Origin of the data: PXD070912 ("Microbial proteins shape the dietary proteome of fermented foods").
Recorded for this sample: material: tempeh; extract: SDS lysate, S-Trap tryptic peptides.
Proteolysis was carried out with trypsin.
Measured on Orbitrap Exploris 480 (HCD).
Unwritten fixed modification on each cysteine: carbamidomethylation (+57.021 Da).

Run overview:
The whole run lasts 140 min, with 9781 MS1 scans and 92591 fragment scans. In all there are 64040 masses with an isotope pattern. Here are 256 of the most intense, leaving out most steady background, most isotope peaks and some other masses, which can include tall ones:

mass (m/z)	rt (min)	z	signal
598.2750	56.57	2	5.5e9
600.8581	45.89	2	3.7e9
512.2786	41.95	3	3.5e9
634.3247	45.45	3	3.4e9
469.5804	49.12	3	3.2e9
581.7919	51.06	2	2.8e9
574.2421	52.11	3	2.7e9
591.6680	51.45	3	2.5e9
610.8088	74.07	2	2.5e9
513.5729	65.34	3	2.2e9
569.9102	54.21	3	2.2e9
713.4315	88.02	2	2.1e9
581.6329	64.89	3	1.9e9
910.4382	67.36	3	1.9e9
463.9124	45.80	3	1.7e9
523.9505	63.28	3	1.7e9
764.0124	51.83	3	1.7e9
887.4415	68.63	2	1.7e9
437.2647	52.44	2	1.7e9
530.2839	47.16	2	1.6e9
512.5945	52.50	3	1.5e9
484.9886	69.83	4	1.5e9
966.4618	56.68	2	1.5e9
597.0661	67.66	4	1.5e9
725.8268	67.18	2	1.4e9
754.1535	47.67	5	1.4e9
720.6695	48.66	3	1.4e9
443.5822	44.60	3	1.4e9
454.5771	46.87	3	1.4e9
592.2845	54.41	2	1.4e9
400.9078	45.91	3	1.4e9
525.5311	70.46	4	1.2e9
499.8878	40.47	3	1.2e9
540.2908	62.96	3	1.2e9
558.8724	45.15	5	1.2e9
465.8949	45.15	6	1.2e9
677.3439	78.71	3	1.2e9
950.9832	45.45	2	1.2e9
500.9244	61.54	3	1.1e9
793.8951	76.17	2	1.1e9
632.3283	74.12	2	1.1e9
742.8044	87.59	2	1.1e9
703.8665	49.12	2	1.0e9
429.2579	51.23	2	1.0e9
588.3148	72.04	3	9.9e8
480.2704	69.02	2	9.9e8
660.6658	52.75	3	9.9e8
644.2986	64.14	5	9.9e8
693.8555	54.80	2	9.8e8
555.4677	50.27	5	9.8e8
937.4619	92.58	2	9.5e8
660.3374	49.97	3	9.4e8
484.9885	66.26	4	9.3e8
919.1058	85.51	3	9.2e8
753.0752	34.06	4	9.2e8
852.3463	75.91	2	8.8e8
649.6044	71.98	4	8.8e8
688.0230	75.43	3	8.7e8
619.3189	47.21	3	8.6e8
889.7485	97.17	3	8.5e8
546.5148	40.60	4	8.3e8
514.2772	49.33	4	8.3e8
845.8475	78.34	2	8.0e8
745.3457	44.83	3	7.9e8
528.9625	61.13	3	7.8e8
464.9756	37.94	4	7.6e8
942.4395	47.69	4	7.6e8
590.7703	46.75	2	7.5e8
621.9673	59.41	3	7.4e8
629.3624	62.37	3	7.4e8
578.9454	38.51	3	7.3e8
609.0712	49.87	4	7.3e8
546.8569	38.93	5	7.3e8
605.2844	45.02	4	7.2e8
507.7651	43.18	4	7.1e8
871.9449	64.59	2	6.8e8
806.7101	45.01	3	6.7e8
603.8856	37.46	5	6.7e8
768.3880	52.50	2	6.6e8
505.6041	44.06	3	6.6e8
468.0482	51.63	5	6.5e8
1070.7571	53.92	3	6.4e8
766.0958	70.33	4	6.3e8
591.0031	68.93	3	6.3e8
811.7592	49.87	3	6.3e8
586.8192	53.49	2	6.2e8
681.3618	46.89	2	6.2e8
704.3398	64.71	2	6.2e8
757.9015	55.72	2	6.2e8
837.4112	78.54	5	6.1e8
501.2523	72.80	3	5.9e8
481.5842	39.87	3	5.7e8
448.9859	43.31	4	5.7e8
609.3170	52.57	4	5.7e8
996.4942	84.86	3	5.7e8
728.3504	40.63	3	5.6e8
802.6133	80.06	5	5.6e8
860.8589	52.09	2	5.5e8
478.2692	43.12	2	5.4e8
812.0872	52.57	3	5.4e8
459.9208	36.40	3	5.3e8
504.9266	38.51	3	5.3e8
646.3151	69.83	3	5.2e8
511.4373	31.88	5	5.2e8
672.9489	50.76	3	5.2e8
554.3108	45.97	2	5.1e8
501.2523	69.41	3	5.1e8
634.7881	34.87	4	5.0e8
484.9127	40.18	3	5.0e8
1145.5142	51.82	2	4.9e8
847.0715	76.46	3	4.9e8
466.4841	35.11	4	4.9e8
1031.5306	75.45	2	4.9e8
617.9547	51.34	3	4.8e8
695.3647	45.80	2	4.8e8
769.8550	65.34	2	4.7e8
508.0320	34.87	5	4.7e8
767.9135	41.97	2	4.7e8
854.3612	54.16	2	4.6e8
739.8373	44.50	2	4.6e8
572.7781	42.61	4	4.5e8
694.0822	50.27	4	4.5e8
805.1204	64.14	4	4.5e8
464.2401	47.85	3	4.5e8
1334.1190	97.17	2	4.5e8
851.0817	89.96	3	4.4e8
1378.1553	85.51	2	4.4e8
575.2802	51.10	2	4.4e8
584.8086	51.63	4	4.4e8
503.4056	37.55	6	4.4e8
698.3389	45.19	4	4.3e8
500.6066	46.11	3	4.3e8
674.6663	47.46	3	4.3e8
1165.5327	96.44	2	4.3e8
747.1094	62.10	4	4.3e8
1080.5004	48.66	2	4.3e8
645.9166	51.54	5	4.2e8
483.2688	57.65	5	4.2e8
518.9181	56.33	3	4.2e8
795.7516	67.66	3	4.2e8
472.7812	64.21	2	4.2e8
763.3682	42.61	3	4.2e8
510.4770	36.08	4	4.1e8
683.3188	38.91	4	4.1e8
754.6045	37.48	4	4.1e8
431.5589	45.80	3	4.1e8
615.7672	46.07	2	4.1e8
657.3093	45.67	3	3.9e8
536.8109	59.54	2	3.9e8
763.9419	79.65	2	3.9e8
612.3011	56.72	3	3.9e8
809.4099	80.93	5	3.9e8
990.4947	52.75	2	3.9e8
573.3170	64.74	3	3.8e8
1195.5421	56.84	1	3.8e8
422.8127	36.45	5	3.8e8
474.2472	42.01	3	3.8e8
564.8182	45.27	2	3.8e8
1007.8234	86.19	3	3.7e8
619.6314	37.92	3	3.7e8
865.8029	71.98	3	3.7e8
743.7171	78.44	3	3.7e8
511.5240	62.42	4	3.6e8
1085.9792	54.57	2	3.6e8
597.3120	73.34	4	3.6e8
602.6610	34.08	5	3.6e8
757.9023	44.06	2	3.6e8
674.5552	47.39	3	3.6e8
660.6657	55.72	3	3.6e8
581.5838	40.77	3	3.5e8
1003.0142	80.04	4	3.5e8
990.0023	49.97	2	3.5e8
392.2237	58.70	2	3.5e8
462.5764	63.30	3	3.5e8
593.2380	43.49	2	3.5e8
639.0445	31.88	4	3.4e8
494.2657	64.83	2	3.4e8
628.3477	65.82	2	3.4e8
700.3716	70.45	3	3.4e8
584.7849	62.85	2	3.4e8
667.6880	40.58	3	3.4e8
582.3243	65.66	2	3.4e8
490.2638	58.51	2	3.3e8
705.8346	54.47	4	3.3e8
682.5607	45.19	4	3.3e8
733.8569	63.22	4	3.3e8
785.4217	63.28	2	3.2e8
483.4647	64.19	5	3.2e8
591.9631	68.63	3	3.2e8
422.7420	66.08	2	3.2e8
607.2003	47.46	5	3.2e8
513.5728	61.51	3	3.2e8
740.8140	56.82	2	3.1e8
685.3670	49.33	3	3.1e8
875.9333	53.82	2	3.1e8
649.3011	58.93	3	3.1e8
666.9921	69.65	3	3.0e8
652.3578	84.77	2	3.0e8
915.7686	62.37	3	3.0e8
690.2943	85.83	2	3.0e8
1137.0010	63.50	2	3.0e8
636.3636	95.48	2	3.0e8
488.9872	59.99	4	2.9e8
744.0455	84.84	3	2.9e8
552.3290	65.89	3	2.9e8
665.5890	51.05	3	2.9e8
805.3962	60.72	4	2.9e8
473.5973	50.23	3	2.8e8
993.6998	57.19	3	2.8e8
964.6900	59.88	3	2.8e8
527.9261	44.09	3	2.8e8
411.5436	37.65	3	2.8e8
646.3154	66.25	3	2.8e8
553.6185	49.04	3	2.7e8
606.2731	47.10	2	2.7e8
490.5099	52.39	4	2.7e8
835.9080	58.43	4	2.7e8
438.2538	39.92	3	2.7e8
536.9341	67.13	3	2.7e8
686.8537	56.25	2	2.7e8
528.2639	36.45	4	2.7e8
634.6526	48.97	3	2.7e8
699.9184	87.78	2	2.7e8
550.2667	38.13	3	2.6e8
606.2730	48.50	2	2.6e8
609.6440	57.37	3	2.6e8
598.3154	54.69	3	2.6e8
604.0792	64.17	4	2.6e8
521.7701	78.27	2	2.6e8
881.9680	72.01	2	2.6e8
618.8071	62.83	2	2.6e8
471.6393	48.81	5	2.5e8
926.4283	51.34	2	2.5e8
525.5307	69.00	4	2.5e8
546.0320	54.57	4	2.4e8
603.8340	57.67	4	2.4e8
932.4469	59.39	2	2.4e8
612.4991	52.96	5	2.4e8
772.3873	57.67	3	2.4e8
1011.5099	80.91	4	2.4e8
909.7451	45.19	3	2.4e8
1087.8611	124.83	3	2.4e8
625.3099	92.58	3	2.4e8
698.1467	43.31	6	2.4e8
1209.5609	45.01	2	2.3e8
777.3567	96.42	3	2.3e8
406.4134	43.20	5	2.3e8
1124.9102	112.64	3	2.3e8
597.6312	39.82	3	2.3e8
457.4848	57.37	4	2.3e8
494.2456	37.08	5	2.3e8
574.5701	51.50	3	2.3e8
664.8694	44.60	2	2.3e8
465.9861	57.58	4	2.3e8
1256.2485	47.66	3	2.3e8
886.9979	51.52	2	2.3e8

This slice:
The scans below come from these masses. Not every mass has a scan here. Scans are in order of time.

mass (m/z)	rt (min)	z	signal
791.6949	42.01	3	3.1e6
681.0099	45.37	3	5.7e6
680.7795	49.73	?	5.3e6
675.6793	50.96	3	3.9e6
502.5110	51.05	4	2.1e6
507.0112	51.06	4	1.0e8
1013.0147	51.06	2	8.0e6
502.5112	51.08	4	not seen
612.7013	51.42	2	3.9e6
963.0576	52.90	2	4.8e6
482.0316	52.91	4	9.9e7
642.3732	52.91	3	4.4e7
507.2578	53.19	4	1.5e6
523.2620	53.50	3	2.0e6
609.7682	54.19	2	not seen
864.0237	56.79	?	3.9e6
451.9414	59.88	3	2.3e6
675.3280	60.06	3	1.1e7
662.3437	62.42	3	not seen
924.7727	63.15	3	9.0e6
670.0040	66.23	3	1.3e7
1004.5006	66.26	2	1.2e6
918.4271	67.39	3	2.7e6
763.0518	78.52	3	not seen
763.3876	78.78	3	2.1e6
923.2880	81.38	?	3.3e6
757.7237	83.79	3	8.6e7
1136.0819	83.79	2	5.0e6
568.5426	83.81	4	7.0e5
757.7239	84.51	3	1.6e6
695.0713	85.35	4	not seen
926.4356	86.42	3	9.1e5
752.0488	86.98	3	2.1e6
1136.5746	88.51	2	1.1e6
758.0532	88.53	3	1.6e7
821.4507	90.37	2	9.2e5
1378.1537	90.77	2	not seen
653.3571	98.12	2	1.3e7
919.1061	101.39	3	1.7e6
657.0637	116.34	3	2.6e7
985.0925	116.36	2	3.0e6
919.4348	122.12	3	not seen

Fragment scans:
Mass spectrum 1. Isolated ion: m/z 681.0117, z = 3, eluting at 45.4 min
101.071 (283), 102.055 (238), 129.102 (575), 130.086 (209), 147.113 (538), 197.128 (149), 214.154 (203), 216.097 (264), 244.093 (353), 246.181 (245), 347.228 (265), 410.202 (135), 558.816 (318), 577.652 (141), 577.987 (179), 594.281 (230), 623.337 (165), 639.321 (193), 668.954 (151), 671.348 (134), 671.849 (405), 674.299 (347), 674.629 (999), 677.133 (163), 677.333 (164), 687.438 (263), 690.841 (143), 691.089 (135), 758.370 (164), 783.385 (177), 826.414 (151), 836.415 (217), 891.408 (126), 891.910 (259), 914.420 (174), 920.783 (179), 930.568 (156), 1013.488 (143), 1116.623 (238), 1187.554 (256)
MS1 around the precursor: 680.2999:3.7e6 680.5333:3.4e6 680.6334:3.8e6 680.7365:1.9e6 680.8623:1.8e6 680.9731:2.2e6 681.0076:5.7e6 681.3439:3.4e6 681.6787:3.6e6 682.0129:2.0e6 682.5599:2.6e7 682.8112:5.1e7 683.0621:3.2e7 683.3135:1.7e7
Fragment ions: 147.11 is y1, 1187.55 is y9, 594.28 is y9 2+, 758.37 is y12 2+, 836.42 is y14 2+, 129.10 is y1-H2O, 130.09 is y1-NH3, 410.20 is b4-NH3, 101.07 is a1, 214.15 is a2, 102.06 is imm E
Top hit: QLQGVNLTPCEKHIM(ox)EK, 0.90

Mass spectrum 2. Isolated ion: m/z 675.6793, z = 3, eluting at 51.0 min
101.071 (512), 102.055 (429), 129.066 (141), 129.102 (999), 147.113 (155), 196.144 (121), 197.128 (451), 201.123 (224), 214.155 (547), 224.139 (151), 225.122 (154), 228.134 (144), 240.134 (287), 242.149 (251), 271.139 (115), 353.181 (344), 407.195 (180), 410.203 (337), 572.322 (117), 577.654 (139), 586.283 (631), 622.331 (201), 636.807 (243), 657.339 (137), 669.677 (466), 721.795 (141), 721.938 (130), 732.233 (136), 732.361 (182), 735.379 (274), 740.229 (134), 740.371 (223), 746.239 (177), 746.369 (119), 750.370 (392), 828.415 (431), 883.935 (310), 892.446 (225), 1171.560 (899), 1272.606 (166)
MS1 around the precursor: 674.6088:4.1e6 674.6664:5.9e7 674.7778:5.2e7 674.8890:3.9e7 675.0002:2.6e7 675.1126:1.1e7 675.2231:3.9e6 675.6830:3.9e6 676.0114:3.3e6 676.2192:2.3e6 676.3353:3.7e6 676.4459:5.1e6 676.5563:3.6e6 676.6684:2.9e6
Compared with scan 1, the neutral mass is about 16.00 Da lighter. Recurring here: that scan's y1. Shifted by that mass, divided by the ion's charge: that scan's y9 to 1171.56, y9 2+ to 586.28, y12 2+ to 750.37, y14 2+ to 828.42.
Fragment ions: 147.11 is y1, 407.20 is y3, 657.34 is y5, 1171.56 is y9, 586.28 is y9 2+, 1272.61 is y10, 636.81 is y10 2+, 750.37 is y12 2+, 828.42 is y14 2+, 892.45 is y15 2+, 242.15 is b2, 129.10 is y1-H2O, 883.94 is y15-NH3 2+, 224.14 is b2-H2O, 225.12 is b2-NH3, 353.18 is b3-NH3, 410.20 is b4-NH3, 622.33 is b6-H2O, 101.07 is a1, 214.16 is a2, 669.68 is prec-H2O 3+, 228.13 is NL internal, 271.14 is GVN internal, 102.06 is imm E
Top hit: QLQGVNLTPCEKHIMEK, 0.99

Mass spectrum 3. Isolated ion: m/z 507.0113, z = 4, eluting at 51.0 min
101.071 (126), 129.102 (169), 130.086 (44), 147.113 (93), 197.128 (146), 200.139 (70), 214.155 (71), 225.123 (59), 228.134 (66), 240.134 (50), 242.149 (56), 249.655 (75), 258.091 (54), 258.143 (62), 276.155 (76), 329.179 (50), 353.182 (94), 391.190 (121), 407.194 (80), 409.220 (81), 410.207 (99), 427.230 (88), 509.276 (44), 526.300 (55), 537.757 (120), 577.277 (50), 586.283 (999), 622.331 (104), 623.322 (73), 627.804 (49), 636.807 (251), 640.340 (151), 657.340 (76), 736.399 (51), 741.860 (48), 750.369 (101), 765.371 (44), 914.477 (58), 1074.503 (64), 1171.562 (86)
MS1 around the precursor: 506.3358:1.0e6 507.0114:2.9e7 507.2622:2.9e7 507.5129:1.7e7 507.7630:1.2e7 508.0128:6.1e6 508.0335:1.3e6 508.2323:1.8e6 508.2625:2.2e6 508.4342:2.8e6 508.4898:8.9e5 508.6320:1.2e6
Same neutral mass as scan 2, in a different charge state and at about the same time. The peaks in common include scan 2's b2, y1, y3, y5, y9, y9 2+, y10 2+ and y12 2+.
Fragment ions: 147.11 is y1, 276.16 is y2, 407.19 is y3, 657.34 is y5, 914.48 is y7, 1074.50 is y8, 537.76 is y8 2+, 1171.56 is y9, 586.28 is y9 2+, 391.19 is y9 3+, 636.81 is y10 2+, 750.37 is y12 2+, 242.15 is b2, 427.23 is b4, 526.30 is b5, 640.34 is b6, 129.10 is y1-H2O, 130.09 is y1-NH3, 258.14 is y2-H2O, 577.28 is y9-H2O 2+, 627.80 is y10-H2O 2+, 741.86 is y12-NH3 2+, 225.12 is b2-NH3, 353.18 is b3-NH3, 409.22 is b4-H2O, 410.21 is b4-NH3, 509.28 is b5-NH3, 622.33 is b6-H2O, 736.40 is b7-NH3, 101.07 is a1, 214.16 is a2, 200.14 is NL-CO internal, 228.13 is NL internal, 258.09 is PC internal, 329.18 is NLT internal, 765.37 is PCEKHI internal
Top hit: QLQGVNLTPCEKHIMEK, 0.99

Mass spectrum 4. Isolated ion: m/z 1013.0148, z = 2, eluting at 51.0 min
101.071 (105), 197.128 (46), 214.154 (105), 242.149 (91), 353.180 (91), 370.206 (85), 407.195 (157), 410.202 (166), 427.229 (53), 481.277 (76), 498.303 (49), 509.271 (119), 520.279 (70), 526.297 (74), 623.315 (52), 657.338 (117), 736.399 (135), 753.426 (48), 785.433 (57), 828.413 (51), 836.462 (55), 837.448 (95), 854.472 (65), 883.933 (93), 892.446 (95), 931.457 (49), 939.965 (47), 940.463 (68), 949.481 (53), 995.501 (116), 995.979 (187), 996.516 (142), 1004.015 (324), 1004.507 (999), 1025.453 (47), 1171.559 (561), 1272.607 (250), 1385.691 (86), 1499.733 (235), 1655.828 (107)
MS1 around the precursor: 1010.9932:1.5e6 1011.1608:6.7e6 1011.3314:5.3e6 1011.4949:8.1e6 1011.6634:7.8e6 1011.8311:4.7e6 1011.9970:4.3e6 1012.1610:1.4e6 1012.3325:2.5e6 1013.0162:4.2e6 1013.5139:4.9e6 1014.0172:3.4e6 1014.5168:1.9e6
The same neutral mass as scan 2, at another charge and at about the same time. The peaks in common include that scan's b2, y3, y5, y9, y10, y14 2+ and y15 2+.
Fragment ions: 407.20 is y3, 520.28 is y4, 657.34 is y5, 785.43 is y6, 1171.56 is y9, 1272.61 is y10, 1385.69 is y11, 1499.73 is y12, 1655.83 is y14, 828.41 is y14 2+, 892.45 is y15 2+, 242.15 is b2, 370.21 is b3, 427.23 is b4, 526.30 is b5, 753.43 is b7, 854.47 is b8, 939.97 is b16 2+, 883.93 is y15-NH3 2+, 353.18 is b3-NH3, 410.20 is b4-NH3, 509.27 is b5-NH3, 623.32 is b6-NH3, 736.40 is b7-NH3, 836.46 is b8-H2O, 837.45 is b8-NH3, 931.46 is b16-NH3 2+, 101.07 is a1, 214.15 is a2, 498.30 is a5, 1004.02 is prec-H2O 2+, 1004.51 is prec-NH3 2+, 940.46 is b16 2+ isotope
Top hit: QLQGVNLTPCEKHIMEK, 0.99

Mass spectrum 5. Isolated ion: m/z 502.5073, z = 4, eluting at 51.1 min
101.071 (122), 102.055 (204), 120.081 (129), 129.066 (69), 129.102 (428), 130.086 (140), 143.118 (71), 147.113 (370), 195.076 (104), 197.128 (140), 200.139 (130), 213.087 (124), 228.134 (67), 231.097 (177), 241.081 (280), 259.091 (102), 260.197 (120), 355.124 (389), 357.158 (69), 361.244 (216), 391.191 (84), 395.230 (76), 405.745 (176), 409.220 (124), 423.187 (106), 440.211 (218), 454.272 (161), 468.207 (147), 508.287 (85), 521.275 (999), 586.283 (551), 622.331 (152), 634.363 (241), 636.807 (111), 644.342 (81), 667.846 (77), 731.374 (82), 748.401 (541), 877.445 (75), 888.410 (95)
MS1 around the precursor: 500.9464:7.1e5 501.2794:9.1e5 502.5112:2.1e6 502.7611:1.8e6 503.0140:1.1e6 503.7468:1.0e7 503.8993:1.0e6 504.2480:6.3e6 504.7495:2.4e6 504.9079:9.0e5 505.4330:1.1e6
Fragment ions: none
Top hit: no confident match

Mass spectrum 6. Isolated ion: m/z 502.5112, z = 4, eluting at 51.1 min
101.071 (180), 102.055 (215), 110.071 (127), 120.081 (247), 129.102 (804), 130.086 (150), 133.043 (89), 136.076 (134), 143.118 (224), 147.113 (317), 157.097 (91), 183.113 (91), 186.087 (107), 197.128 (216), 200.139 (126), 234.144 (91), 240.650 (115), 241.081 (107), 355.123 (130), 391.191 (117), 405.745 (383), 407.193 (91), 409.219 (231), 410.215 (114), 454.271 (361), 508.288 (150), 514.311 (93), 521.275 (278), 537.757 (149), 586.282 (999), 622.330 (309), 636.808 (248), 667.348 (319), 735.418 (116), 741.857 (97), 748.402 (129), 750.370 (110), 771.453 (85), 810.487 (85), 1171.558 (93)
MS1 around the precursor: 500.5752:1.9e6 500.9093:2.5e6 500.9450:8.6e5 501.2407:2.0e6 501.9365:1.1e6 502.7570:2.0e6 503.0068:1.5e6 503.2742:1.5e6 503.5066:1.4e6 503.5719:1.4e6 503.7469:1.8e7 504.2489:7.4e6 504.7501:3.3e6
Fragment ions: none
Top hit: no reliable match

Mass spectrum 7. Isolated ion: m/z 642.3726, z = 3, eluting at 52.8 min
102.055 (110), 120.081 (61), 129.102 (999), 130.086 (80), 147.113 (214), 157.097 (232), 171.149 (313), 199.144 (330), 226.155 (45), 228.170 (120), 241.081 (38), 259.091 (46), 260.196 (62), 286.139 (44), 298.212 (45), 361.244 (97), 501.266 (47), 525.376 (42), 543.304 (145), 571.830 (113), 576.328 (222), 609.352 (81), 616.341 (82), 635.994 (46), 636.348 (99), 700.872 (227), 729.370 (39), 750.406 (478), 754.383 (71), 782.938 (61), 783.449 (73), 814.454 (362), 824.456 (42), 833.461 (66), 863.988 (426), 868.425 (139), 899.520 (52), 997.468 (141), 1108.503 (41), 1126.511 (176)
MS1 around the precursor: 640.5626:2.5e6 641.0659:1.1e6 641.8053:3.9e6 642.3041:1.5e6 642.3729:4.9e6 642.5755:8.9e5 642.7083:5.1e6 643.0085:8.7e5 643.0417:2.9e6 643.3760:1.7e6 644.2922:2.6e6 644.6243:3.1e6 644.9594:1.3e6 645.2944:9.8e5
Fragment ions: 147.11 is y1, 260.20 is y2, 361.24 is y3, 899.52 is y9, 571.83 is y11 2+, 636.35 is y12 2+, 700.87 is y13 2+, 750.41 is y14 2+, 814.45 is y15 2+, 543.30 is y15 3+, 863.99 is y16 2+, 576.33 is y16 3+, 609.35 is y17 3+, 199.14 is b2, 298.21 is b3, 525.38 is b5, 782.94 is b15 2+, 833.46 is b16 2+, 129.10 is y1-H2O, 130.09 is y1-NH3, 824.46 is b16-H2O 2+, 171.15 is a2, 228.17 is VK internal, 241.08 is EE-H2O internal, 259.09 is EE internal, 102.06 is imm E
Top hit: VVVKVEESRPGAIAETLK, 0.99

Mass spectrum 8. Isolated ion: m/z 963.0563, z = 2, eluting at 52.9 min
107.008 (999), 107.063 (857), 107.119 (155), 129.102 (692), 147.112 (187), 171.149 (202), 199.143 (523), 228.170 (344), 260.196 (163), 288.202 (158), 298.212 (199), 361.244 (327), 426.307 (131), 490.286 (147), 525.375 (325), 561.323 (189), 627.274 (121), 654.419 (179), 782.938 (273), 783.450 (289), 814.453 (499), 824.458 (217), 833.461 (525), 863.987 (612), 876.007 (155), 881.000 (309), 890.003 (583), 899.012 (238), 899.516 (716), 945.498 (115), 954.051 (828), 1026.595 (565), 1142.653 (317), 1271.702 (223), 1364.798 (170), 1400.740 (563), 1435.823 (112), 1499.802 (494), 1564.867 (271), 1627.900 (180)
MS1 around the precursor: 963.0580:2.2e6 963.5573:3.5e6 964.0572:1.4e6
Same neutral mass as scan 7, at another charge and at about the same time. The peaks in common include that scan's b15 2+, b16 2+, y1, y2, y3, y9, y15 2+ and y16 2+.
Fragment ions: 147.11 is y1, 260.20 is y2, 361.24 is y3, 490.29 is y4, 561.32 is y5, 899.52 is y9, 1142.65 is y11, 1271.70 is y12, 1400.74 is y13, 1499.80 is y14, 1627.90 is y15, 814.45 is y15 2+, 863.99 is y16 2+, 199.14 is b2, 298.21 is b3, 426.31 is b4, 525.38 is b5, 654.42 is b6, 1026.60 is b9, 1364.80 is b13, 1435.82 is b14, 1564.87 is b15, 782.94 is b15 2+, 833.46 is b16 2+, 890.00 is b17 2+, 129.10 is y1-H2O, 824.46 is b16-H2O 2+, 881.00 is b17-H2O 2+, 171.15 is a2, 954.05 is prec-H2O 2+, 228.17 is VK internal
Top hit: VVVKVEESRPGAIAETLK, 0.99

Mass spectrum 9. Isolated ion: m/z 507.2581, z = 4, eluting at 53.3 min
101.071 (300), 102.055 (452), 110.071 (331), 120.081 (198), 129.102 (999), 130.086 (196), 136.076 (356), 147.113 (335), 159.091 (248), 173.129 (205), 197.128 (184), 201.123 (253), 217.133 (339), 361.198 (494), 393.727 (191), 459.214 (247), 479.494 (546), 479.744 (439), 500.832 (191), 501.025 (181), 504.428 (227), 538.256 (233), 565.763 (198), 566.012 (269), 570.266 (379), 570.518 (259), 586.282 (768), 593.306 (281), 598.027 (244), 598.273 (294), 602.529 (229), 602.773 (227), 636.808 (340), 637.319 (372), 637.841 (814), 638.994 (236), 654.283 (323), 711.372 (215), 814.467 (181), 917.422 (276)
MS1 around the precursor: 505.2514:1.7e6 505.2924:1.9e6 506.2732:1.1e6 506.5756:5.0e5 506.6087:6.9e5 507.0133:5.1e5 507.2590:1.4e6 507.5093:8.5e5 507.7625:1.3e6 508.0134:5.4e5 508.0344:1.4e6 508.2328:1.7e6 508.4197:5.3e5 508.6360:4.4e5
Fragment ions: 147.11 is y1, 586.28 is y9 2+, 636.81 is y10 2+, 129.10 is y1-H2O, 130.09 is y1-NH3, 101.07 is a1, 102.06 is imm E, 110.07 is imm H
Top hit: QLQGVN(deam)LTPCEKHIMEK, 0.30; Q(deam)LQGVNLTPCEKHIMEK, 0.15; QLQ(deam)GVNLTPCEKHIMEK, 0.10; none of these, 0.45
Too few site-determining ions to place the modification firmly.

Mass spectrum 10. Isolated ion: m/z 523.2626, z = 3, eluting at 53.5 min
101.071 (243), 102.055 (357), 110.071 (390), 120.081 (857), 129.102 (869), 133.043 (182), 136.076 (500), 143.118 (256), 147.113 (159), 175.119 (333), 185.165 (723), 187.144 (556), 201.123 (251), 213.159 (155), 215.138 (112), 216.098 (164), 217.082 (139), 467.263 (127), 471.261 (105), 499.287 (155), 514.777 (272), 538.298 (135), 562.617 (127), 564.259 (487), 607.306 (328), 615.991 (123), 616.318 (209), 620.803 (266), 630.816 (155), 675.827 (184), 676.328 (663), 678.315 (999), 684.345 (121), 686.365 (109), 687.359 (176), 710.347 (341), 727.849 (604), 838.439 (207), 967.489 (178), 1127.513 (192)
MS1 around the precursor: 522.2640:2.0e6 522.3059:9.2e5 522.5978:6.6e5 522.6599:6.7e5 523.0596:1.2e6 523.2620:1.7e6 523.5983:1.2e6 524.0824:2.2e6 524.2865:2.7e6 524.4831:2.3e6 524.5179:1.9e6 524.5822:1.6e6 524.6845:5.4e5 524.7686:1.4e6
Fragment ions: 175.12 is y1, 538.30 is y4, 710.35 is y6, 838.44 is y7, 967.49 is y8, 1127.51 is y9, 564.26 is y9 2+, 620.80 is y10 2+, 678.32 is y11 2+, 727.85 is y12 2+, 213.16 is b2, 185.17 is a2, 102.06 is imm E, 133.04 is imm C(cam), 136.08 is imm Y
Top hit: IVDICEKGDSYIR, 0.50; IVDLCEKGDSYIR, 0.50
Leucine and isoleucine cannot be told apart here.

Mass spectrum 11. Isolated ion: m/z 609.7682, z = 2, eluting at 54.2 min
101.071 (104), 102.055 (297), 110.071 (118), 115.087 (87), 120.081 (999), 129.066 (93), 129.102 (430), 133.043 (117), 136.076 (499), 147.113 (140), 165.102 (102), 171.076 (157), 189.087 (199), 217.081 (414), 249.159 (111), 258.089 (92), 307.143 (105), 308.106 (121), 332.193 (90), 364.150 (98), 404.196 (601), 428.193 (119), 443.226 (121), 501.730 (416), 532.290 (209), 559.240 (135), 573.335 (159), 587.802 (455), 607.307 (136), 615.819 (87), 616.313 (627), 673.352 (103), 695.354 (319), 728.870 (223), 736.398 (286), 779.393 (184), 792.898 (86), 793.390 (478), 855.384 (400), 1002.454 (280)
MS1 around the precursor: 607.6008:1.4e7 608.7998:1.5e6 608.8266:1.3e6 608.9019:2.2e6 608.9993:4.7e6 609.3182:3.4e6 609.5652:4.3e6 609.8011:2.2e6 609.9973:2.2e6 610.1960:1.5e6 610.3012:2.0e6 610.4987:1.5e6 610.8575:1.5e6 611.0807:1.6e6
Fragment ions: 147.11 is y1, 307.14 is y2, 404.20 is y3, 532.29 is y4, 695.35 is y5, 855.38 is y6, 428.19 is y6 2+, 1002.45 is y7, 501.73 is y7 2+, 559.24 is y8 2+, 217.08 is b2, 364.15 is b3, 129.10 is y1-H2O, 189.09 is a2, 258.09 is PC internal, 308.11 is FC internal, 120.08 is imm F, 133.04 is imm C(cam), 136.08 is imm Y
Top hit: TDFCYKPCK, 0.99

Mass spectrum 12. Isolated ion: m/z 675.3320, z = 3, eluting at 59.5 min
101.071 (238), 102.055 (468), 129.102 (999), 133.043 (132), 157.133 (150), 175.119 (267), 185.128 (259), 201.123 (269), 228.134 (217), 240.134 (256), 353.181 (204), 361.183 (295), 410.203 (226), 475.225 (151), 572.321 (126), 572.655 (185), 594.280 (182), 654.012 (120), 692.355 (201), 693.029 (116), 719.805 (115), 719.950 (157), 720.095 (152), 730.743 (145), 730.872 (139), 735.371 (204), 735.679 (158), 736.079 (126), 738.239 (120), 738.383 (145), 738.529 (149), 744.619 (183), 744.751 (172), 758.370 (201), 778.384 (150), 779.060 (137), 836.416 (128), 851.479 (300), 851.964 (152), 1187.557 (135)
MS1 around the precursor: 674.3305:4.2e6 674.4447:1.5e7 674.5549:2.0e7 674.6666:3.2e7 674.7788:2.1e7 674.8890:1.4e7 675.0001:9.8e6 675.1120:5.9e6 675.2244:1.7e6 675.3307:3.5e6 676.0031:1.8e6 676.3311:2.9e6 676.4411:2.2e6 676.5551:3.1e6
Relative to scan 1, this peptide measures about 17.04 Da lighter. Recurring here: scan 1's y9, y9 2+, y12 2+ and y14 2+.
Fragment ions: 1187.56 is y9, 594.28 is y9 2+, 758.37 is y12 2+, 836.42 is y14 2+, 353.18 is b3, 410.20 is b4, 129.10 is y1-H2O, 101.07 is imm Q, 102.06 is imm E, 133.04 is imm C(cam)
Top hit: (pyro)-QLQGVNLTPCEKHIM(ox)EK, 0.90

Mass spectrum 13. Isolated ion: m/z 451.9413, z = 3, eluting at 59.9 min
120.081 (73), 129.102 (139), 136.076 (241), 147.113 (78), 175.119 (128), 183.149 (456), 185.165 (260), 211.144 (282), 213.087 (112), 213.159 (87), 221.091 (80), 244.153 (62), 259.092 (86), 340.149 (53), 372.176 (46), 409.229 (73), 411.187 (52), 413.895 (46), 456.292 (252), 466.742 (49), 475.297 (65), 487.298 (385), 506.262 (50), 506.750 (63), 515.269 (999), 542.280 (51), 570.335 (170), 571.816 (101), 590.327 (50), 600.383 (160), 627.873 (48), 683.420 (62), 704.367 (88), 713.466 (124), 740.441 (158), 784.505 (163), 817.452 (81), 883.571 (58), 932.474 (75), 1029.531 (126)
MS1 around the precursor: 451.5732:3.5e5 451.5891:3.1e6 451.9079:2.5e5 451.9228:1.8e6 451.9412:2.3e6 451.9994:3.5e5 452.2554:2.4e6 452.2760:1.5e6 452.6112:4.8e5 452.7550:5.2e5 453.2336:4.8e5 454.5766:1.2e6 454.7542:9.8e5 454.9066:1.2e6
Fragment ions: 175.12 is y1, 487.30 is y4, 244.15 is y4 2+, 600.38 is y5, 713.47 is y6, 784.51 is y7, 883.57 is y8, 627.87 is y11 2+, 213.16 is b2, 185.17 is a2, 372.18 is LEE internal
Top hit: VLEEVAIIPSKR, 0.99

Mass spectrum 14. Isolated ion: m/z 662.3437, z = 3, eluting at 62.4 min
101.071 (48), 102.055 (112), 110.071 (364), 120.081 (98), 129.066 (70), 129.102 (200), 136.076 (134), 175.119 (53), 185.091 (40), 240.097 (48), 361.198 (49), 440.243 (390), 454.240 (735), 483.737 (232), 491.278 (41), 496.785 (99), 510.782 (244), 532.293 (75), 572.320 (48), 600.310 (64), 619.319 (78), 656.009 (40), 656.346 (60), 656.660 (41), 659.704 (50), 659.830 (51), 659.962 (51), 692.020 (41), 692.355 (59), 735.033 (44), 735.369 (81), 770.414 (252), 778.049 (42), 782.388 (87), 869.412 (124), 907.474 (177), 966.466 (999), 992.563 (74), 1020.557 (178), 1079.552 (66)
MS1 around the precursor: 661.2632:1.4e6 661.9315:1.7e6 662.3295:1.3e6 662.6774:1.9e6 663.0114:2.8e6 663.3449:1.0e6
Fragment ions: 175.12 is y1, 532.29 is y4, 619.32 is y5, 782.39 is y6, 869.41 is y7, 966.47 is y8, 483.74 is y8 2+, 1079.55 is y9, 656.35 is b6, 110.07 is imm H, 136.08 is imm Y
Top hit: TLNRNGLHLPSYSPYPR, 0.90

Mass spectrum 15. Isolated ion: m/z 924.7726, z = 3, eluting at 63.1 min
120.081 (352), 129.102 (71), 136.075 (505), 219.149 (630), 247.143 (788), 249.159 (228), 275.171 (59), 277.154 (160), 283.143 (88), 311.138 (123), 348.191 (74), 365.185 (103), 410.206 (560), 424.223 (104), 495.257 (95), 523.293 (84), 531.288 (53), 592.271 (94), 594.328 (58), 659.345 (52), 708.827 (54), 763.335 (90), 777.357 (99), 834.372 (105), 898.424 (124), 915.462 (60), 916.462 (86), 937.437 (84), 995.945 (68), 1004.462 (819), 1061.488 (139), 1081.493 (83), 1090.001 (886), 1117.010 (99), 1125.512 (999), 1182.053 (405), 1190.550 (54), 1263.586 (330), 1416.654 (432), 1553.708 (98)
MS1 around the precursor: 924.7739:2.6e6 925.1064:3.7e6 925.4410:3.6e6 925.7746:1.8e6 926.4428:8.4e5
Fragment ions: 275.17 is y2, 531.29 is y4, 659.35 is y5, 916.46 is y7, 1553.71 is y12, 777.36 is y12 2+, 898.42 is y14 2+, 1004.46 is y16 2+, 1061.49 is y17 2+, 1090.00 is y18 2+, 1125.51 is y19 2+, 1182.05 is y20 2+, 1263.59 is y21 2+, 247.14 is b2, 410.21 is b3, 523.29 is b4, 594.33 is b5, 129.10 is y1-H2O, 995.95 is y16-NH3 2+, 1081.49 is y18-NH3 2+, 1117.01 is y19-NH3 2+, 219.15 is a2, 120.08 is imm F, 136.08 is imm Y
Top hit: VFYLAGNPDIEYPETM(ox)QQ(deam)QQQQK, 0.40; VFYLAGNPDIEYPETM(ox)Q(deam)QQQQQK, 0.35; VFYLAGNPDIEYPETM(ox)QQQ(deam)QQQK, 0.10; none of these, 0.15
Too few site-determining ions to place the modification firmly.

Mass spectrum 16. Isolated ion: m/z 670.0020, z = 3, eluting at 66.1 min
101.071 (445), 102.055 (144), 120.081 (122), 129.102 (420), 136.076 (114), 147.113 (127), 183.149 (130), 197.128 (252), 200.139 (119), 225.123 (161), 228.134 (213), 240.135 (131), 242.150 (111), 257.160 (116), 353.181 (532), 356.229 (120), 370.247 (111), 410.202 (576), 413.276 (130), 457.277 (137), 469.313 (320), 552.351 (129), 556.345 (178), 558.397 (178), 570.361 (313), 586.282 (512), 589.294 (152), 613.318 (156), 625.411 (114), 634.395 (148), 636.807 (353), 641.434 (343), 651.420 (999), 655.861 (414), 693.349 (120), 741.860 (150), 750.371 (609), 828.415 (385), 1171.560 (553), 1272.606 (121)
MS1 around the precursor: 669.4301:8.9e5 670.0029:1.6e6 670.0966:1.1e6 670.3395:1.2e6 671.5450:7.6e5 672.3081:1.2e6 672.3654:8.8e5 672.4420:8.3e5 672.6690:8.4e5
Relative to scan 12, this peptide measures about 15.99 Da lighter. The peaks in common include that scan's b3 and b4. Moved by the same mass, divided by the ion's charge: that scan's y9 to 1171.56, y9 2+ to 586.28, y12 2+ to 750.37, y14 2+ to 828.42.
Fragment ions: 147.11 is y1, 1171.56 is y9, 586.28 is y9 2+, 1272.61 is y10, 636.81 is y10 2+, 693.35 is y11 2+, 750.37 is y12 2+, 828.42 is y14 2+, 225.12 is b2, 353.18 is b3, 410.20 is b4, 129.10 is y1-H2O, 741.86 is y12-NH3 2+, 197.13 is a2, 200.14 is NL-CO internal, 228.13 is NL internal, 242.15 is LQ internal, 101.07 is imm Q, 102.06 is imm E
Top hit: (pyro)-QLQGVNLTPCEKHIMEK, 0.99

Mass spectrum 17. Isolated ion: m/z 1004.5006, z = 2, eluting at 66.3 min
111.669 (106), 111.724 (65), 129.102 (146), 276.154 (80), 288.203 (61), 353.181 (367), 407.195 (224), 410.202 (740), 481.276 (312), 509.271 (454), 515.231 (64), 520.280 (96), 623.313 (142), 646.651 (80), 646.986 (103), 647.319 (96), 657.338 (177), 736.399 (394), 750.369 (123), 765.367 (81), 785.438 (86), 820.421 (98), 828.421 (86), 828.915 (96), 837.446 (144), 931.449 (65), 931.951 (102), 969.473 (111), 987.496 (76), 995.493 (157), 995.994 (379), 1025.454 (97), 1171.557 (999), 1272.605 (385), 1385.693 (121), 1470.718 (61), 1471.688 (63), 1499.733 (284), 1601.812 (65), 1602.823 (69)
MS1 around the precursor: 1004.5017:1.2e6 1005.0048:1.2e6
The same neutral mass as scan 16, at another charge and at about the same time. Shared peaks include scan 16's b3, b4, y9, y10, y12 2+ and y14 2+.
Fragment ions: 276.15 is y2, 407.20 is y3, 520.28 is y4, 657.34 is y5, 785.44 is y6, 1171.56 is y9, 1272.61 is y10, 1385.69 is y11, 1499.73 is y12, 750.37 is y12 2+, 828.42 is y14 2+, 353.18 is b3, 410.20 is b4, 509.27 is b5, 623.31 is b6, 736.40 is b7, 837.45 is b8, 1601.81 is b14, 931.45 is b16 2+, 129.10 is y1-H2O, 820.42 is b8-NH3, 1470.72 is b13-H2O, 1471.69 is b13-NH3, 481.28 is a5, 995.49 is prec-H2O 2+, 995.99 is prec-NH3 2+, 515.23 is PCEK internal, 765.37 is PCEKHI internal, 828.92 is y14 2+ isotope, 931.95 is b16 2+ isotope, 1602.82 is b14 isotope
Top hit: (pyro)-QLQGVNLTPCEKHIMEK, 0.99

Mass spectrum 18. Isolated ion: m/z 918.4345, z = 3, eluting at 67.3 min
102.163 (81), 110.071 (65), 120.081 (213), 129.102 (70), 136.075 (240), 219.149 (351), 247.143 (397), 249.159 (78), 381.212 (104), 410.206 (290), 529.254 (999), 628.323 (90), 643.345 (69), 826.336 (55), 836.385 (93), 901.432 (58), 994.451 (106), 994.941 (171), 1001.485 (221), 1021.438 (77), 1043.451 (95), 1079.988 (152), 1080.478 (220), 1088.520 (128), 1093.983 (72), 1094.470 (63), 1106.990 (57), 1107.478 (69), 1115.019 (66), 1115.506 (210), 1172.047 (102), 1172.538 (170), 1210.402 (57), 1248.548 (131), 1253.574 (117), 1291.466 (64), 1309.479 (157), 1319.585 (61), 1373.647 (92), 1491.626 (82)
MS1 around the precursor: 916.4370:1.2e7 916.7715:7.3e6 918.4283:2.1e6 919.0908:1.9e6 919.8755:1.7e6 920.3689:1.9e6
Fragment ions: none
Top hit: no reliable match

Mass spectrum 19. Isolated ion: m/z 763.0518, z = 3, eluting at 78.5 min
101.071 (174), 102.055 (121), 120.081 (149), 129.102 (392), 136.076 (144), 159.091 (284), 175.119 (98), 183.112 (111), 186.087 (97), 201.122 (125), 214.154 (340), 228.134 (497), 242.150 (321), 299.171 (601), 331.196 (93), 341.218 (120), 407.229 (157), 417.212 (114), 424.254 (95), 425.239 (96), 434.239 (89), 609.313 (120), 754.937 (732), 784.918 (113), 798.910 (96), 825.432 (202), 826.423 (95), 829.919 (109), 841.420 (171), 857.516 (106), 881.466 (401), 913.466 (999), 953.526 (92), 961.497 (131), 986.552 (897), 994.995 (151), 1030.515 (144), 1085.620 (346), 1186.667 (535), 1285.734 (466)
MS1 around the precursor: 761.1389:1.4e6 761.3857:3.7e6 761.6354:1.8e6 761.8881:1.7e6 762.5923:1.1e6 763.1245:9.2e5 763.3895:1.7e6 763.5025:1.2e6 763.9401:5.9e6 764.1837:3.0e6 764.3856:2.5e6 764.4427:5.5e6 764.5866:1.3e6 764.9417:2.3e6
Fragment ions: 175.12 is y1, 825.43 is y7, 953.53 is y8, 913.47 is y16 2+, 995.00 is y17 2+, 1030.52 is y18 2+, 228.13 is b2, 299.17 is b3, 881.47 is y16-CH4SO 2+, 136.08 is imm Y, 159.09 is imm W
Top hit: INAYPSVDLVM(ox)DKPNGPVWR, 0.90
Likely co-fragmented peptide: QIVTVEGGLSVISPK (2+), giving 242.15 is b2, 331.20 is y3, 341.22 is b3, 986.55 is y10, 1085.62 is y11, 1186.67 is y12, 1285.73 is y13

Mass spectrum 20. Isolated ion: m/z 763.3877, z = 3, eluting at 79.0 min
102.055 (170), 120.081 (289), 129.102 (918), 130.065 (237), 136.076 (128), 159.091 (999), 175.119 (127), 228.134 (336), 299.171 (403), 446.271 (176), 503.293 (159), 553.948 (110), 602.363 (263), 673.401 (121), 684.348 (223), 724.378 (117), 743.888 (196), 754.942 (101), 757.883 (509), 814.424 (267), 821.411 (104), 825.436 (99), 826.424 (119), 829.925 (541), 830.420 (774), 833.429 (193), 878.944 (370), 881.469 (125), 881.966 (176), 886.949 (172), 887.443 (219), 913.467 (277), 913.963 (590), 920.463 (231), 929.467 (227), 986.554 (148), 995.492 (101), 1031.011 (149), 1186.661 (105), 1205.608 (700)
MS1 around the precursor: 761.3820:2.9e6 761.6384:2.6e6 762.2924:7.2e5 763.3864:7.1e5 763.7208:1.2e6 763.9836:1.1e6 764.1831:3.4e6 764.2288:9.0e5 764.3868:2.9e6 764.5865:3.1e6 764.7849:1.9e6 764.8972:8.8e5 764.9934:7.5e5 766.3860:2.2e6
Fragment ions: 175.12 is y1, 826.42 is y7, 913.96 is y16 2+, 995.49 is y17 2+, 1031.01 is y18 2+, 228.13 is b2, 299.17 is b3, 881.97 is y16-CH4SO 2+, 136.08 is imm Y, 159.09 is imm W
Top hit: INAYPSVDLVM(ox)DKPN(deam)GPVWR, 0.45; none of these, 0.55

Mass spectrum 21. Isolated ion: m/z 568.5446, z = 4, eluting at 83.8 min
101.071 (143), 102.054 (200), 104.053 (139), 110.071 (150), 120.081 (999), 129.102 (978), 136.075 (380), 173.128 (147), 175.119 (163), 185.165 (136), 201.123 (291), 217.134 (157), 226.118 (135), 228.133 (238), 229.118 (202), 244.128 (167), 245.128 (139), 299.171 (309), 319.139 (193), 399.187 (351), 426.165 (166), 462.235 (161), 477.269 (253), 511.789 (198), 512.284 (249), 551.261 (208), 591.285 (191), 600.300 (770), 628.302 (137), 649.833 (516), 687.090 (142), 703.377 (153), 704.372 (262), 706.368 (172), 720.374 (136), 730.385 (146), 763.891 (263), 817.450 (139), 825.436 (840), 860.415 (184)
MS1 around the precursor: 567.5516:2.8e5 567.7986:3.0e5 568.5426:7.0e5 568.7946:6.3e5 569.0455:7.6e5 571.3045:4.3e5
Compared with scan 19, the neutral mass is about 15.98 Da lighter. The peaks in common include that scan's b2, b3, y1 and y7.
Fragment ions: 175.12 is y1, 825.44 is y7, 477.27 is y8 2+, 600.30 is y10 2+, 649.83 is y11 2+, 763.89 is y13 2+, 228.13 is b2, 299.17 is b3, 462.24 is b4, 860.42 is b8, 628.30 is b6-H2O, 201.12 is DL-CO internal, 229.12 is DL internal, 244.13 is DK internal, 399.19 is PSVD internal, 104.05 is imm M, 136.08 is imm Y
Top hit: INAYPSVDLVMDKPNGPVWR, 0.99

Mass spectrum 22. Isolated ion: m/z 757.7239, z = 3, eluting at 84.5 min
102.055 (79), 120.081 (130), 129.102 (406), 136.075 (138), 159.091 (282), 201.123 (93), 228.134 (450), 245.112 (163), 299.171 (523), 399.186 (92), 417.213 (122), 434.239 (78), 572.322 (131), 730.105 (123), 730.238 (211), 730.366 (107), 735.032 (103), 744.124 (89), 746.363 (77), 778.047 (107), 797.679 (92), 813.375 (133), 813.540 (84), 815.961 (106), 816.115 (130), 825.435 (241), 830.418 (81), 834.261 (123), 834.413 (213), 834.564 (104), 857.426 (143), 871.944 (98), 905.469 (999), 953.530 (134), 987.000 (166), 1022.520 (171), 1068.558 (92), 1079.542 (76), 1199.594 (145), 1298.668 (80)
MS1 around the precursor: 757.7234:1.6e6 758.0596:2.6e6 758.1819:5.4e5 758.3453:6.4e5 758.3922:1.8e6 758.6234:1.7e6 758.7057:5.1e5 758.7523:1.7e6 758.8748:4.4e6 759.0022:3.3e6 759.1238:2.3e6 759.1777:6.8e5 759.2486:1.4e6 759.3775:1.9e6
The same neutral mass as scan 21, at another charge. Shared peaks include that scan's b2, b3 and y7.
Fragment ions: 825.44 is y7, 953.53 is y8, 1068.56 is y9, 1199.59 is y10, 1298.67 is y11, 905.47 is y16 2+, 987.00 is y17 2+, 1022.52 is y18 2+, 1079.54 is y19 2+, 228.13 is b2, 299.17 is b3, 399.19 is PSVD internal, 136.08 is imm Y, 159.09 is imm W
Top hit: INAYPSVDLVMDKPNGPVWR, 0.90

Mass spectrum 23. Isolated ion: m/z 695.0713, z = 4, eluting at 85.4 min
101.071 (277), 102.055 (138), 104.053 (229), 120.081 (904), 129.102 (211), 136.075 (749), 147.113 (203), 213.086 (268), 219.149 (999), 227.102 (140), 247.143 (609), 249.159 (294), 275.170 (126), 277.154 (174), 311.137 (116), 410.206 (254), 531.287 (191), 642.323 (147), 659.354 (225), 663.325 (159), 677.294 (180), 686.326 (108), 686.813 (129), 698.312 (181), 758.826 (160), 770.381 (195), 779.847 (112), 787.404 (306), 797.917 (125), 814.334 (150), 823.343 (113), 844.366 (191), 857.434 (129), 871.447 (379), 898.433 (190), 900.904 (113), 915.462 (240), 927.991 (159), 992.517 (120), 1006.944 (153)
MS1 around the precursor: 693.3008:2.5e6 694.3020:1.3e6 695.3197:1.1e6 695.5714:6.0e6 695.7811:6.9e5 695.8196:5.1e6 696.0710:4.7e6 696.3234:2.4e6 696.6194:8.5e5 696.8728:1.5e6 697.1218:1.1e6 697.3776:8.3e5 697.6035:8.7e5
Fragment ions: none
Top hit: unknown

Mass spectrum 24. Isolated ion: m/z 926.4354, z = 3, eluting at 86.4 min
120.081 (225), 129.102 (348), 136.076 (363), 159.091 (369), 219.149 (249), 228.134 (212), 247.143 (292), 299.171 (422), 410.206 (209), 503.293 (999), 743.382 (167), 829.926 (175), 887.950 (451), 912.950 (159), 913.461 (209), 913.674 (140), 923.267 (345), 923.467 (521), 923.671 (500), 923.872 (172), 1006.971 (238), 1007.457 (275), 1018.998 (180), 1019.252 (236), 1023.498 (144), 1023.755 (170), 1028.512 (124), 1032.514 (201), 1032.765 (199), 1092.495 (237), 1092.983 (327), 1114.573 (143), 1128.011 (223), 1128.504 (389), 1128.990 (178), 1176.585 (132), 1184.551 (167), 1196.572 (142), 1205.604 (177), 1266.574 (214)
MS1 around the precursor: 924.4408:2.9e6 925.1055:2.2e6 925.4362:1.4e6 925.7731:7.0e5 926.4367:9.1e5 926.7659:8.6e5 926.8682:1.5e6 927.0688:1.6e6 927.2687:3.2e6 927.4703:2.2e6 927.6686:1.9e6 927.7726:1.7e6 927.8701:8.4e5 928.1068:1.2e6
Fragment ions: none
Top hit: unassigned

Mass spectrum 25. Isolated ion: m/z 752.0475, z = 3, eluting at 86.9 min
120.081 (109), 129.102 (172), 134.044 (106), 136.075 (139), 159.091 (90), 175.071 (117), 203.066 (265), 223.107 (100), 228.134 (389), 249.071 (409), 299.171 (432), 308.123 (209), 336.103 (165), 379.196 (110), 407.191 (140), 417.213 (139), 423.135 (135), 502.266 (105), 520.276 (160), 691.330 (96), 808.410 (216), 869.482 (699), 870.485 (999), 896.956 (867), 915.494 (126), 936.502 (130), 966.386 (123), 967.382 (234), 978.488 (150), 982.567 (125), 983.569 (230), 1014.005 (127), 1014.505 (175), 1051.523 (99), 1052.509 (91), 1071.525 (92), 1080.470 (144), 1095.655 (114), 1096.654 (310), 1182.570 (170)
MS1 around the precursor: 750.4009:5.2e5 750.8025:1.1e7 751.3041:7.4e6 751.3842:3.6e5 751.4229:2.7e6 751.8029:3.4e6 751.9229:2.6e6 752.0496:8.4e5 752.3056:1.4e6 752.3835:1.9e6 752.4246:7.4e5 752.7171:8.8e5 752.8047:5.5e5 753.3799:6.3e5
Fragment ions: 808.41 is y7, 936.50 is y8, 1051.52 is y9, 1182.57 is y10, 896.96 is y16 2+, 978.49 is y17 2+, 1014.01 is y18 2+, 228.13 is b2, 299.17 is b3, 136.08 is imm Y, 159.09 is imm W, 1014.51 is y18 2+ isotope
Top hit: INAYPSVDLVMDKPN(-nh3)GPVWR, 0.35; none of these, 0.65

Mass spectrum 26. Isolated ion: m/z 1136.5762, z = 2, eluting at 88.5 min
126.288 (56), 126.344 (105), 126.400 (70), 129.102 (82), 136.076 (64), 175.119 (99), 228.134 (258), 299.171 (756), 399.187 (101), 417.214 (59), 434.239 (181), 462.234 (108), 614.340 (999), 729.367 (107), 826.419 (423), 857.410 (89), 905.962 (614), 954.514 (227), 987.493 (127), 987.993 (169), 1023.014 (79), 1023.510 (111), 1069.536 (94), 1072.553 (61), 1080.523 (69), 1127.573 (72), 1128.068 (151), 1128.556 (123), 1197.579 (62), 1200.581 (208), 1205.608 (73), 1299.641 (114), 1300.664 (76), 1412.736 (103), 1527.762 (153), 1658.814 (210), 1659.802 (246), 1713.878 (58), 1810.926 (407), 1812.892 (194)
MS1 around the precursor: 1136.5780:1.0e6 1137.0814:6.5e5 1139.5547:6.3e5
Relative to scan 22, this peptide measures about 0.99 Da heavier. Recurring here: that scan's b2 and b3. Moved by the same mass: that scan's y7 to 826.42, y8 to 954.51, y9 to 1069.54, y10 to 1200.58, y11 to 1299.64.
Fragment ions: 175.12 is y1, 614.34 is y5, 729.37 is y6, 826.42 is y7, 954.51 is y8, 1069.54 is y9, 1200.58 is y10, 1299.64 is y11, 1412.74 is y12, 1527.76 is y13, 1810.93 is y16, 905.96 is y16 2+, 987.49 is y17 2+, 1023.01 is y18 2+, 228.13 is b2, 299.17 is b3, 462.23 is b4, 1658.81 is b15, 1812.89 is b17, 434.24 is a4, 1127.57 is prec-H2O 2+, 1128.07 is prec-NH3 2+, 399.19 is PSVD internal, 136.08 is imm Y, 987.99 is y17 2+ isotope, 1023.51 is y18 2+ isotope
Top hit: INAYPSVDLVMDKPN(deam)GPVWR, 0.99

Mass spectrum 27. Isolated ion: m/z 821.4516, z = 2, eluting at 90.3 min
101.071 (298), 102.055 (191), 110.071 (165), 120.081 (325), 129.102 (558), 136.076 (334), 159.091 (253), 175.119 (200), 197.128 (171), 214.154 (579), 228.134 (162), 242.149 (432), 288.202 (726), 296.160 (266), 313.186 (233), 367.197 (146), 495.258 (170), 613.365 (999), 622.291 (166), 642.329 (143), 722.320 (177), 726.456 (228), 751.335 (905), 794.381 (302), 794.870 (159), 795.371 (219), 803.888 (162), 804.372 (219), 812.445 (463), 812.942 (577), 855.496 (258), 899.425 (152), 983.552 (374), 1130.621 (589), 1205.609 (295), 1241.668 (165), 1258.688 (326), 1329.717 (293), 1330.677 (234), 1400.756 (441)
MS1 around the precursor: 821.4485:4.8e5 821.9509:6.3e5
Fragment ions: 175.12 is y1, 288.20 is y2, 613.37 is y5, 726.46 is y6, 855.50 is y7, 983.55 is y8, 1130.62 is y9, 1258.69 is y10, 1329.72 is y11, 1400.76 is y12, 242.15 is b2, 313.19 is b3, 1241.67 is y10-NH3, 296.16 is b3-NH3, 367.20 is b4-NH3, 495.26 is b5-NH3, 642.33 is b6-NH3, 899.43 is b8-NH3, 101.07 is a1, 214.15 is a2, 812.45 is prec-H2O 2+, 812.94 is prec-NH3 2+, 102.06 is imm E, 120.08 is imm F
Top hit: QIAAQFQEIPLDLR, 0.99

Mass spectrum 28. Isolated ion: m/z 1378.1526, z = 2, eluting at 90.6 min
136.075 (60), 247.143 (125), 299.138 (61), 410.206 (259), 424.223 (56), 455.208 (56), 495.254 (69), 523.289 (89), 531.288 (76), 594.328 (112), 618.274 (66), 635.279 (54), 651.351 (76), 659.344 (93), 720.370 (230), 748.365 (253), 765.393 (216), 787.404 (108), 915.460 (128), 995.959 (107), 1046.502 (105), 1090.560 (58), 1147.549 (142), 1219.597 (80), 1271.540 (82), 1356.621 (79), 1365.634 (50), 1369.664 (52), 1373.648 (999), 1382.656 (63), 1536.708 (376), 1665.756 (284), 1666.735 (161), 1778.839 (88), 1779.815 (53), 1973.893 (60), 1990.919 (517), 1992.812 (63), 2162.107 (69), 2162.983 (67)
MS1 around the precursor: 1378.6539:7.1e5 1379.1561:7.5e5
Fragment ions: 531.29 is y4, 659.34 is y5, 787.40 is y6, 915.46 is y7, 1046.50 is y8, 1147.55 is y9, 1373.65 is y11, 1536.71 is y12, 1665.76 is y13, 1778.84 is y14, 1990.92 is y16, 995.96 is y16 2+, 247.14 is b2, 410.21 is b3, 523.29 is b4, 594.33 is b5, 651.35 is b6, 765.39 is b7, 1090.56 is b10, 1219.60 is b11, 1382.66 is b12, 1356.62 is y11-NH3, 1973.89 is y16-NH3, 748.37 is b7-NH3, 1365.63 is b12-NH3, 424.22 is FYL internal, 618.27 is PDIEY internal, 136.08 is imm Y
Top hit: VFYLAGNPDIEYPETMQQQQQQK, 0.99

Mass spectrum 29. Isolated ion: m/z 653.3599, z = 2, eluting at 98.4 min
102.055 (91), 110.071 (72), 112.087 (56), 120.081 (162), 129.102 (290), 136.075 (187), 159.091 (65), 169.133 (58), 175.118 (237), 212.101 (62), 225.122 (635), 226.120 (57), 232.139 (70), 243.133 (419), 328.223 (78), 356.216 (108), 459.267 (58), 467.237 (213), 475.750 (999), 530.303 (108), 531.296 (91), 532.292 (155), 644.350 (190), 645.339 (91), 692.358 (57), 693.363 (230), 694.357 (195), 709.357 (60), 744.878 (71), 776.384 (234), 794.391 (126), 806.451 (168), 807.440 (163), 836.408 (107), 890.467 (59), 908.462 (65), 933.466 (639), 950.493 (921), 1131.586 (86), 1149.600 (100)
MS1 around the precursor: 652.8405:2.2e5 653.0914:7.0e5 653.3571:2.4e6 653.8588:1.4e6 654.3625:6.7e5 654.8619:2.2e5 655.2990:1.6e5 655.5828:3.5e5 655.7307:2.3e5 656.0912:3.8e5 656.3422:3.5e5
Fragment ions: 175.12 is y1, 950.49 is y8, 475.75 is y8 2+, 532.29 is y9 2+, 243.13 is b2, 356.22 is b3, 1131.59 is b10, 836.41 is y7-NH3, 933.47 is y8-NH3, 467.24 is y8-NH3 2+, 225.12 is b2-H2O, 102.06 is a1, 328.22 is a3, 644.35 is prec-H2O 2+, 212.10 is PN internal, 112.09 is imm R-NH3, 120.08 is imm F
Top hit: (ac)-SLIPNFFGGRR, 0.80; none of these, 0.20
Likely co-fragmented peptide: KNAMFVPHYTLNANSIIYALNGR (4+), giving 232.14 is y2, 459.27 is y4, 530.30 is y5, 693.36 is y6, 806.45 is y7

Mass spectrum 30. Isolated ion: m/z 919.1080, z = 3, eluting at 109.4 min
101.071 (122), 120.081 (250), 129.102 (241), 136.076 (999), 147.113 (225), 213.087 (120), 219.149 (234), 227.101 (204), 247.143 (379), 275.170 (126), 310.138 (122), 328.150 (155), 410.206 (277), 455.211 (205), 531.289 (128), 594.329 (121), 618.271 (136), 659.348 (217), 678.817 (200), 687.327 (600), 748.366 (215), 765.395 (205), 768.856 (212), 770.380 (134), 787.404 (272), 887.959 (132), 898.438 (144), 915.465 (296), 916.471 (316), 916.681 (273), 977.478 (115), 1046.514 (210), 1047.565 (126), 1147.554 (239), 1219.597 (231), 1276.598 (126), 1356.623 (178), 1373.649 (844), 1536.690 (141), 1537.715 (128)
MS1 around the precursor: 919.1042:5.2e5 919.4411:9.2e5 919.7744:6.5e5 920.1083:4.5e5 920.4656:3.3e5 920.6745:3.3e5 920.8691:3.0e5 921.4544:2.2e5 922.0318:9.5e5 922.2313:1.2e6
Same neutral mass as scan 28, at another charge, but 19 min later. The peaks in common include that scan's b11, y4, y5, y6, y7, y8, y9 and y11.
Fragment ions: 147.11 is y1, 275.17 is y2, 531.29 is y4, 659.35 is y5, 787.40 is y6, 915.47 is y7, 1046.51 is y8, 1147.55 is y9, 1276.60 is y10, 1373.65 is y11, 687.33 is y11 2+, 768.86 is y12 2+, 247.14 is b2, 410.21 is b3, 594.33 is b5, 765.40 is b7, 977.48 is b9, 1219.60 is b11, 129.10 is y1-H2O, 770.38 is y6-NH3, 898.44 is y7-NH3, 1356.62 is y11-NH3, 678.82 is y11-NH3 2+, 748.37 is b7-NH3, 219.15 is a2, 213.09 is PD internal, 227.10 is PE internal, 310.14 is PET-H2O internal, 328.15 is PET internal, 455.21 is PDIE internal, 101.07 is imm Q, 120.08 is imm F, 136.08 is imm Y, 916.47 is y7 isotope
Top hit: VFYLAGNPDIEYPETMQQQQQQK, 0.99

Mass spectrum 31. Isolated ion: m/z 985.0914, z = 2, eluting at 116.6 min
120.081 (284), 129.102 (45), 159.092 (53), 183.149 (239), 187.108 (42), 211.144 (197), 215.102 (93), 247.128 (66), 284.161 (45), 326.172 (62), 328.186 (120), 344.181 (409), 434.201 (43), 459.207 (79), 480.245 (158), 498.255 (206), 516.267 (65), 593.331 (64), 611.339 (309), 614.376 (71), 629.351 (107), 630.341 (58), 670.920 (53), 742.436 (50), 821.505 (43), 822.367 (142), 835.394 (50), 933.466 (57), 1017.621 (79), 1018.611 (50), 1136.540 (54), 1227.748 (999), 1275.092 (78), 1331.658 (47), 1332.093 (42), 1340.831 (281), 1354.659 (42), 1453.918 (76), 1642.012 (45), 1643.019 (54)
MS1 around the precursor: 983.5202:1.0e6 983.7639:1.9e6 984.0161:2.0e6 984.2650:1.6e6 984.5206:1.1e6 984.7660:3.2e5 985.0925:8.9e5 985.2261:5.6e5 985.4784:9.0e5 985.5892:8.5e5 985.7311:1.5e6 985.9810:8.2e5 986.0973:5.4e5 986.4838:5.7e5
Fragment ions: 1017.62 is y8, 1227.75 is y10, 614.38 is y10 2+, 1340.83 is y11, 670.92 is y11 2+, 1453.92 is y12, 1642.01 is y14, 821.51 is y14 2+, 215.10 is b2, 328.19 is b3, 516.27 is b5, 629.35 is b6, 742.44 is b7, 498.26 is b5-H2O, 611.34 is b6-H2O, 187.11 is a2, 183.15 is IP-CO internal, 211.14 is IP internal, 1643.02 is y14 isotope
Top hit: DVISTIIPLPVIKELYR, 0.90

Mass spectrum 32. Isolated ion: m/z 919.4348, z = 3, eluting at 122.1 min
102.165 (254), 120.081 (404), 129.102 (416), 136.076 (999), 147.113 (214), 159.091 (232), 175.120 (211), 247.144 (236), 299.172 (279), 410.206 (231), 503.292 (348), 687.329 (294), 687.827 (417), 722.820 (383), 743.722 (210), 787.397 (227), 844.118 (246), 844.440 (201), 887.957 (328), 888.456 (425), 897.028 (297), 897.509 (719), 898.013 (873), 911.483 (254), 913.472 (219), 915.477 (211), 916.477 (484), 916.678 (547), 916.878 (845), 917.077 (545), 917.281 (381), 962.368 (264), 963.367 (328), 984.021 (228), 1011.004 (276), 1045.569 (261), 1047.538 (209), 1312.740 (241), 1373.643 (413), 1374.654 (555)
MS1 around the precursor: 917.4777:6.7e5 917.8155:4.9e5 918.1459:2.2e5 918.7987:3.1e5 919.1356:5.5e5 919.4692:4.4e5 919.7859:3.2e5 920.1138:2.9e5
Fragment ions: 147.11 is y1, 787.40 is y6, 915.48 is y7, 1373.64 is y11, 687.33 is y11 2+, 247.14 is b2, 410.21 is b3, 129.10 is y1-H2O, 120.08 is imm F, 136.08 is imm Y, 687.83 is y11 2+ isotope, 1374.65 is y11 isotope
Top hit: VFYLAGN(deam)PDIEYPETMQQQQQQK, 0.40; VFYLAGNPDIEYPETMQQQQQQK via the M+1 peak, 0.20; none of these, 0.40

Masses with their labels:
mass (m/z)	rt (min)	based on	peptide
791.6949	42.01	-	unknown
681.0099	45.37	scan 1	QLQGVNLTPCEKHIM(ox)EK
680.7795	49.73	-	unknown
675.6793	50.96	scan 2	QLQGVNLTPCEKHIMEK
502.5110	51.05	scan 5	unknown
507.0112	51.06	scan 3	QLQGVNLTPCEKHIMEK
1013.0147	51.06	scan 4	QLQGVNLTPCEKHIMEK
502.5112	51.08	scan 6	unknown
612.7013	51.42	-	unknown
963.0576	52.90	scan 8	VVVKVEESRPGAIAETLK
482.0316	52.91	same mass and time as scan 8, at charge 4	VVVKVEESRPGAIAETLK
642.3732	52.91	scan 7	VVVKVEESRPGAIAETLK
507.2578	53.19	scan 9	QLQGVN(deam)LTPCEKHIMEK (only a guess)
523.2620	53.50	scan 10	IVDICEKGDSYIR (I or L uncertain)
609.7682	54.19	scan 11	TDFCYKPCK
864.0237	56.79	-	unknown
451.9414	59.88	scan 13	VLEEVAIIPSKR
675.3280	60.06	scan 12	(pyro)-QLQGVNLTPCEKHIM(ox)EK
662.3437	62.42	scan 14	TLNRNGLHLPSYSPYPR
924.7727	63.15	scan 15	VFYLAGNPDIEYPETM(ox)QQ(deam)QQQQK (site uncertain)
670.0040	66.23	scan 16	(pyro)-QLQGVNLTPCEKHIMEK
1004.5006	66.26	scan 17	(pyro)-QLQGVNLTPCEKHIMEK
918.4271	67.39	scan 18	unknown
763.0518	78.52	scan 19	INAYPSVDLVM(ox)DKPNGPVWR
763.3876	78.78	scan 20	INAYPSVDLVM(ox)DKPN(deam)GPVWR (only a guess)
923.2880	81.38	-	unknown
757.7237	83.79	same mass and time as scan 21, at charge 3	INAYPSVDLVMDKPNGPVWR
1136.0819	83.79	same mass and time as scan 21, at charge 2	INAYPSVDLVMDKPNGPVWR
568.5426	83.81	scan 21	INAYPSVDLVMDKPNGPVWR
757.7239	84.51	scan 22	INAYPSVDLVMDKPNGPVWR
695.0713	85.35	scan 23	unknown
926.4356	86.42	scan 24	unknown
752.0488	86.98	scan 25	INAYPSVDLVMDKPN(-nh3)GPVWR (only a guess)
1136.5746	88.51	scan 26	INAYPSVDLVMDKPN(deam)GPVWR
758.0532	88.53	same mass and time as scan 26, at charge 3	INAYPSVDLVMDKPN(deam)GPVWR
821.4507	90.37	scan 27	QIAAQFQEIPLDLR
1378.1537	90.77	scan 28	VFYLAGNPDIEYPETMQQQQQQK
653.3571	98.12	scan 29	(ac)-SLIPNFFGGRR (uncertain)
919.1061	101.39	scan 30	VFYLAGNPDIEYPETMQQQQQQK
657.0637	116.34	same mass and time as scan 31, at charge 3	DVISTIIPLPVIKELYR
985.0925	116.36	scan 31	DVISTIIPLPVIKELYR
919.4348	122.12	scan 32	VFYLAGN(deam)PDIEYPETMQQQQQQK (only a guess)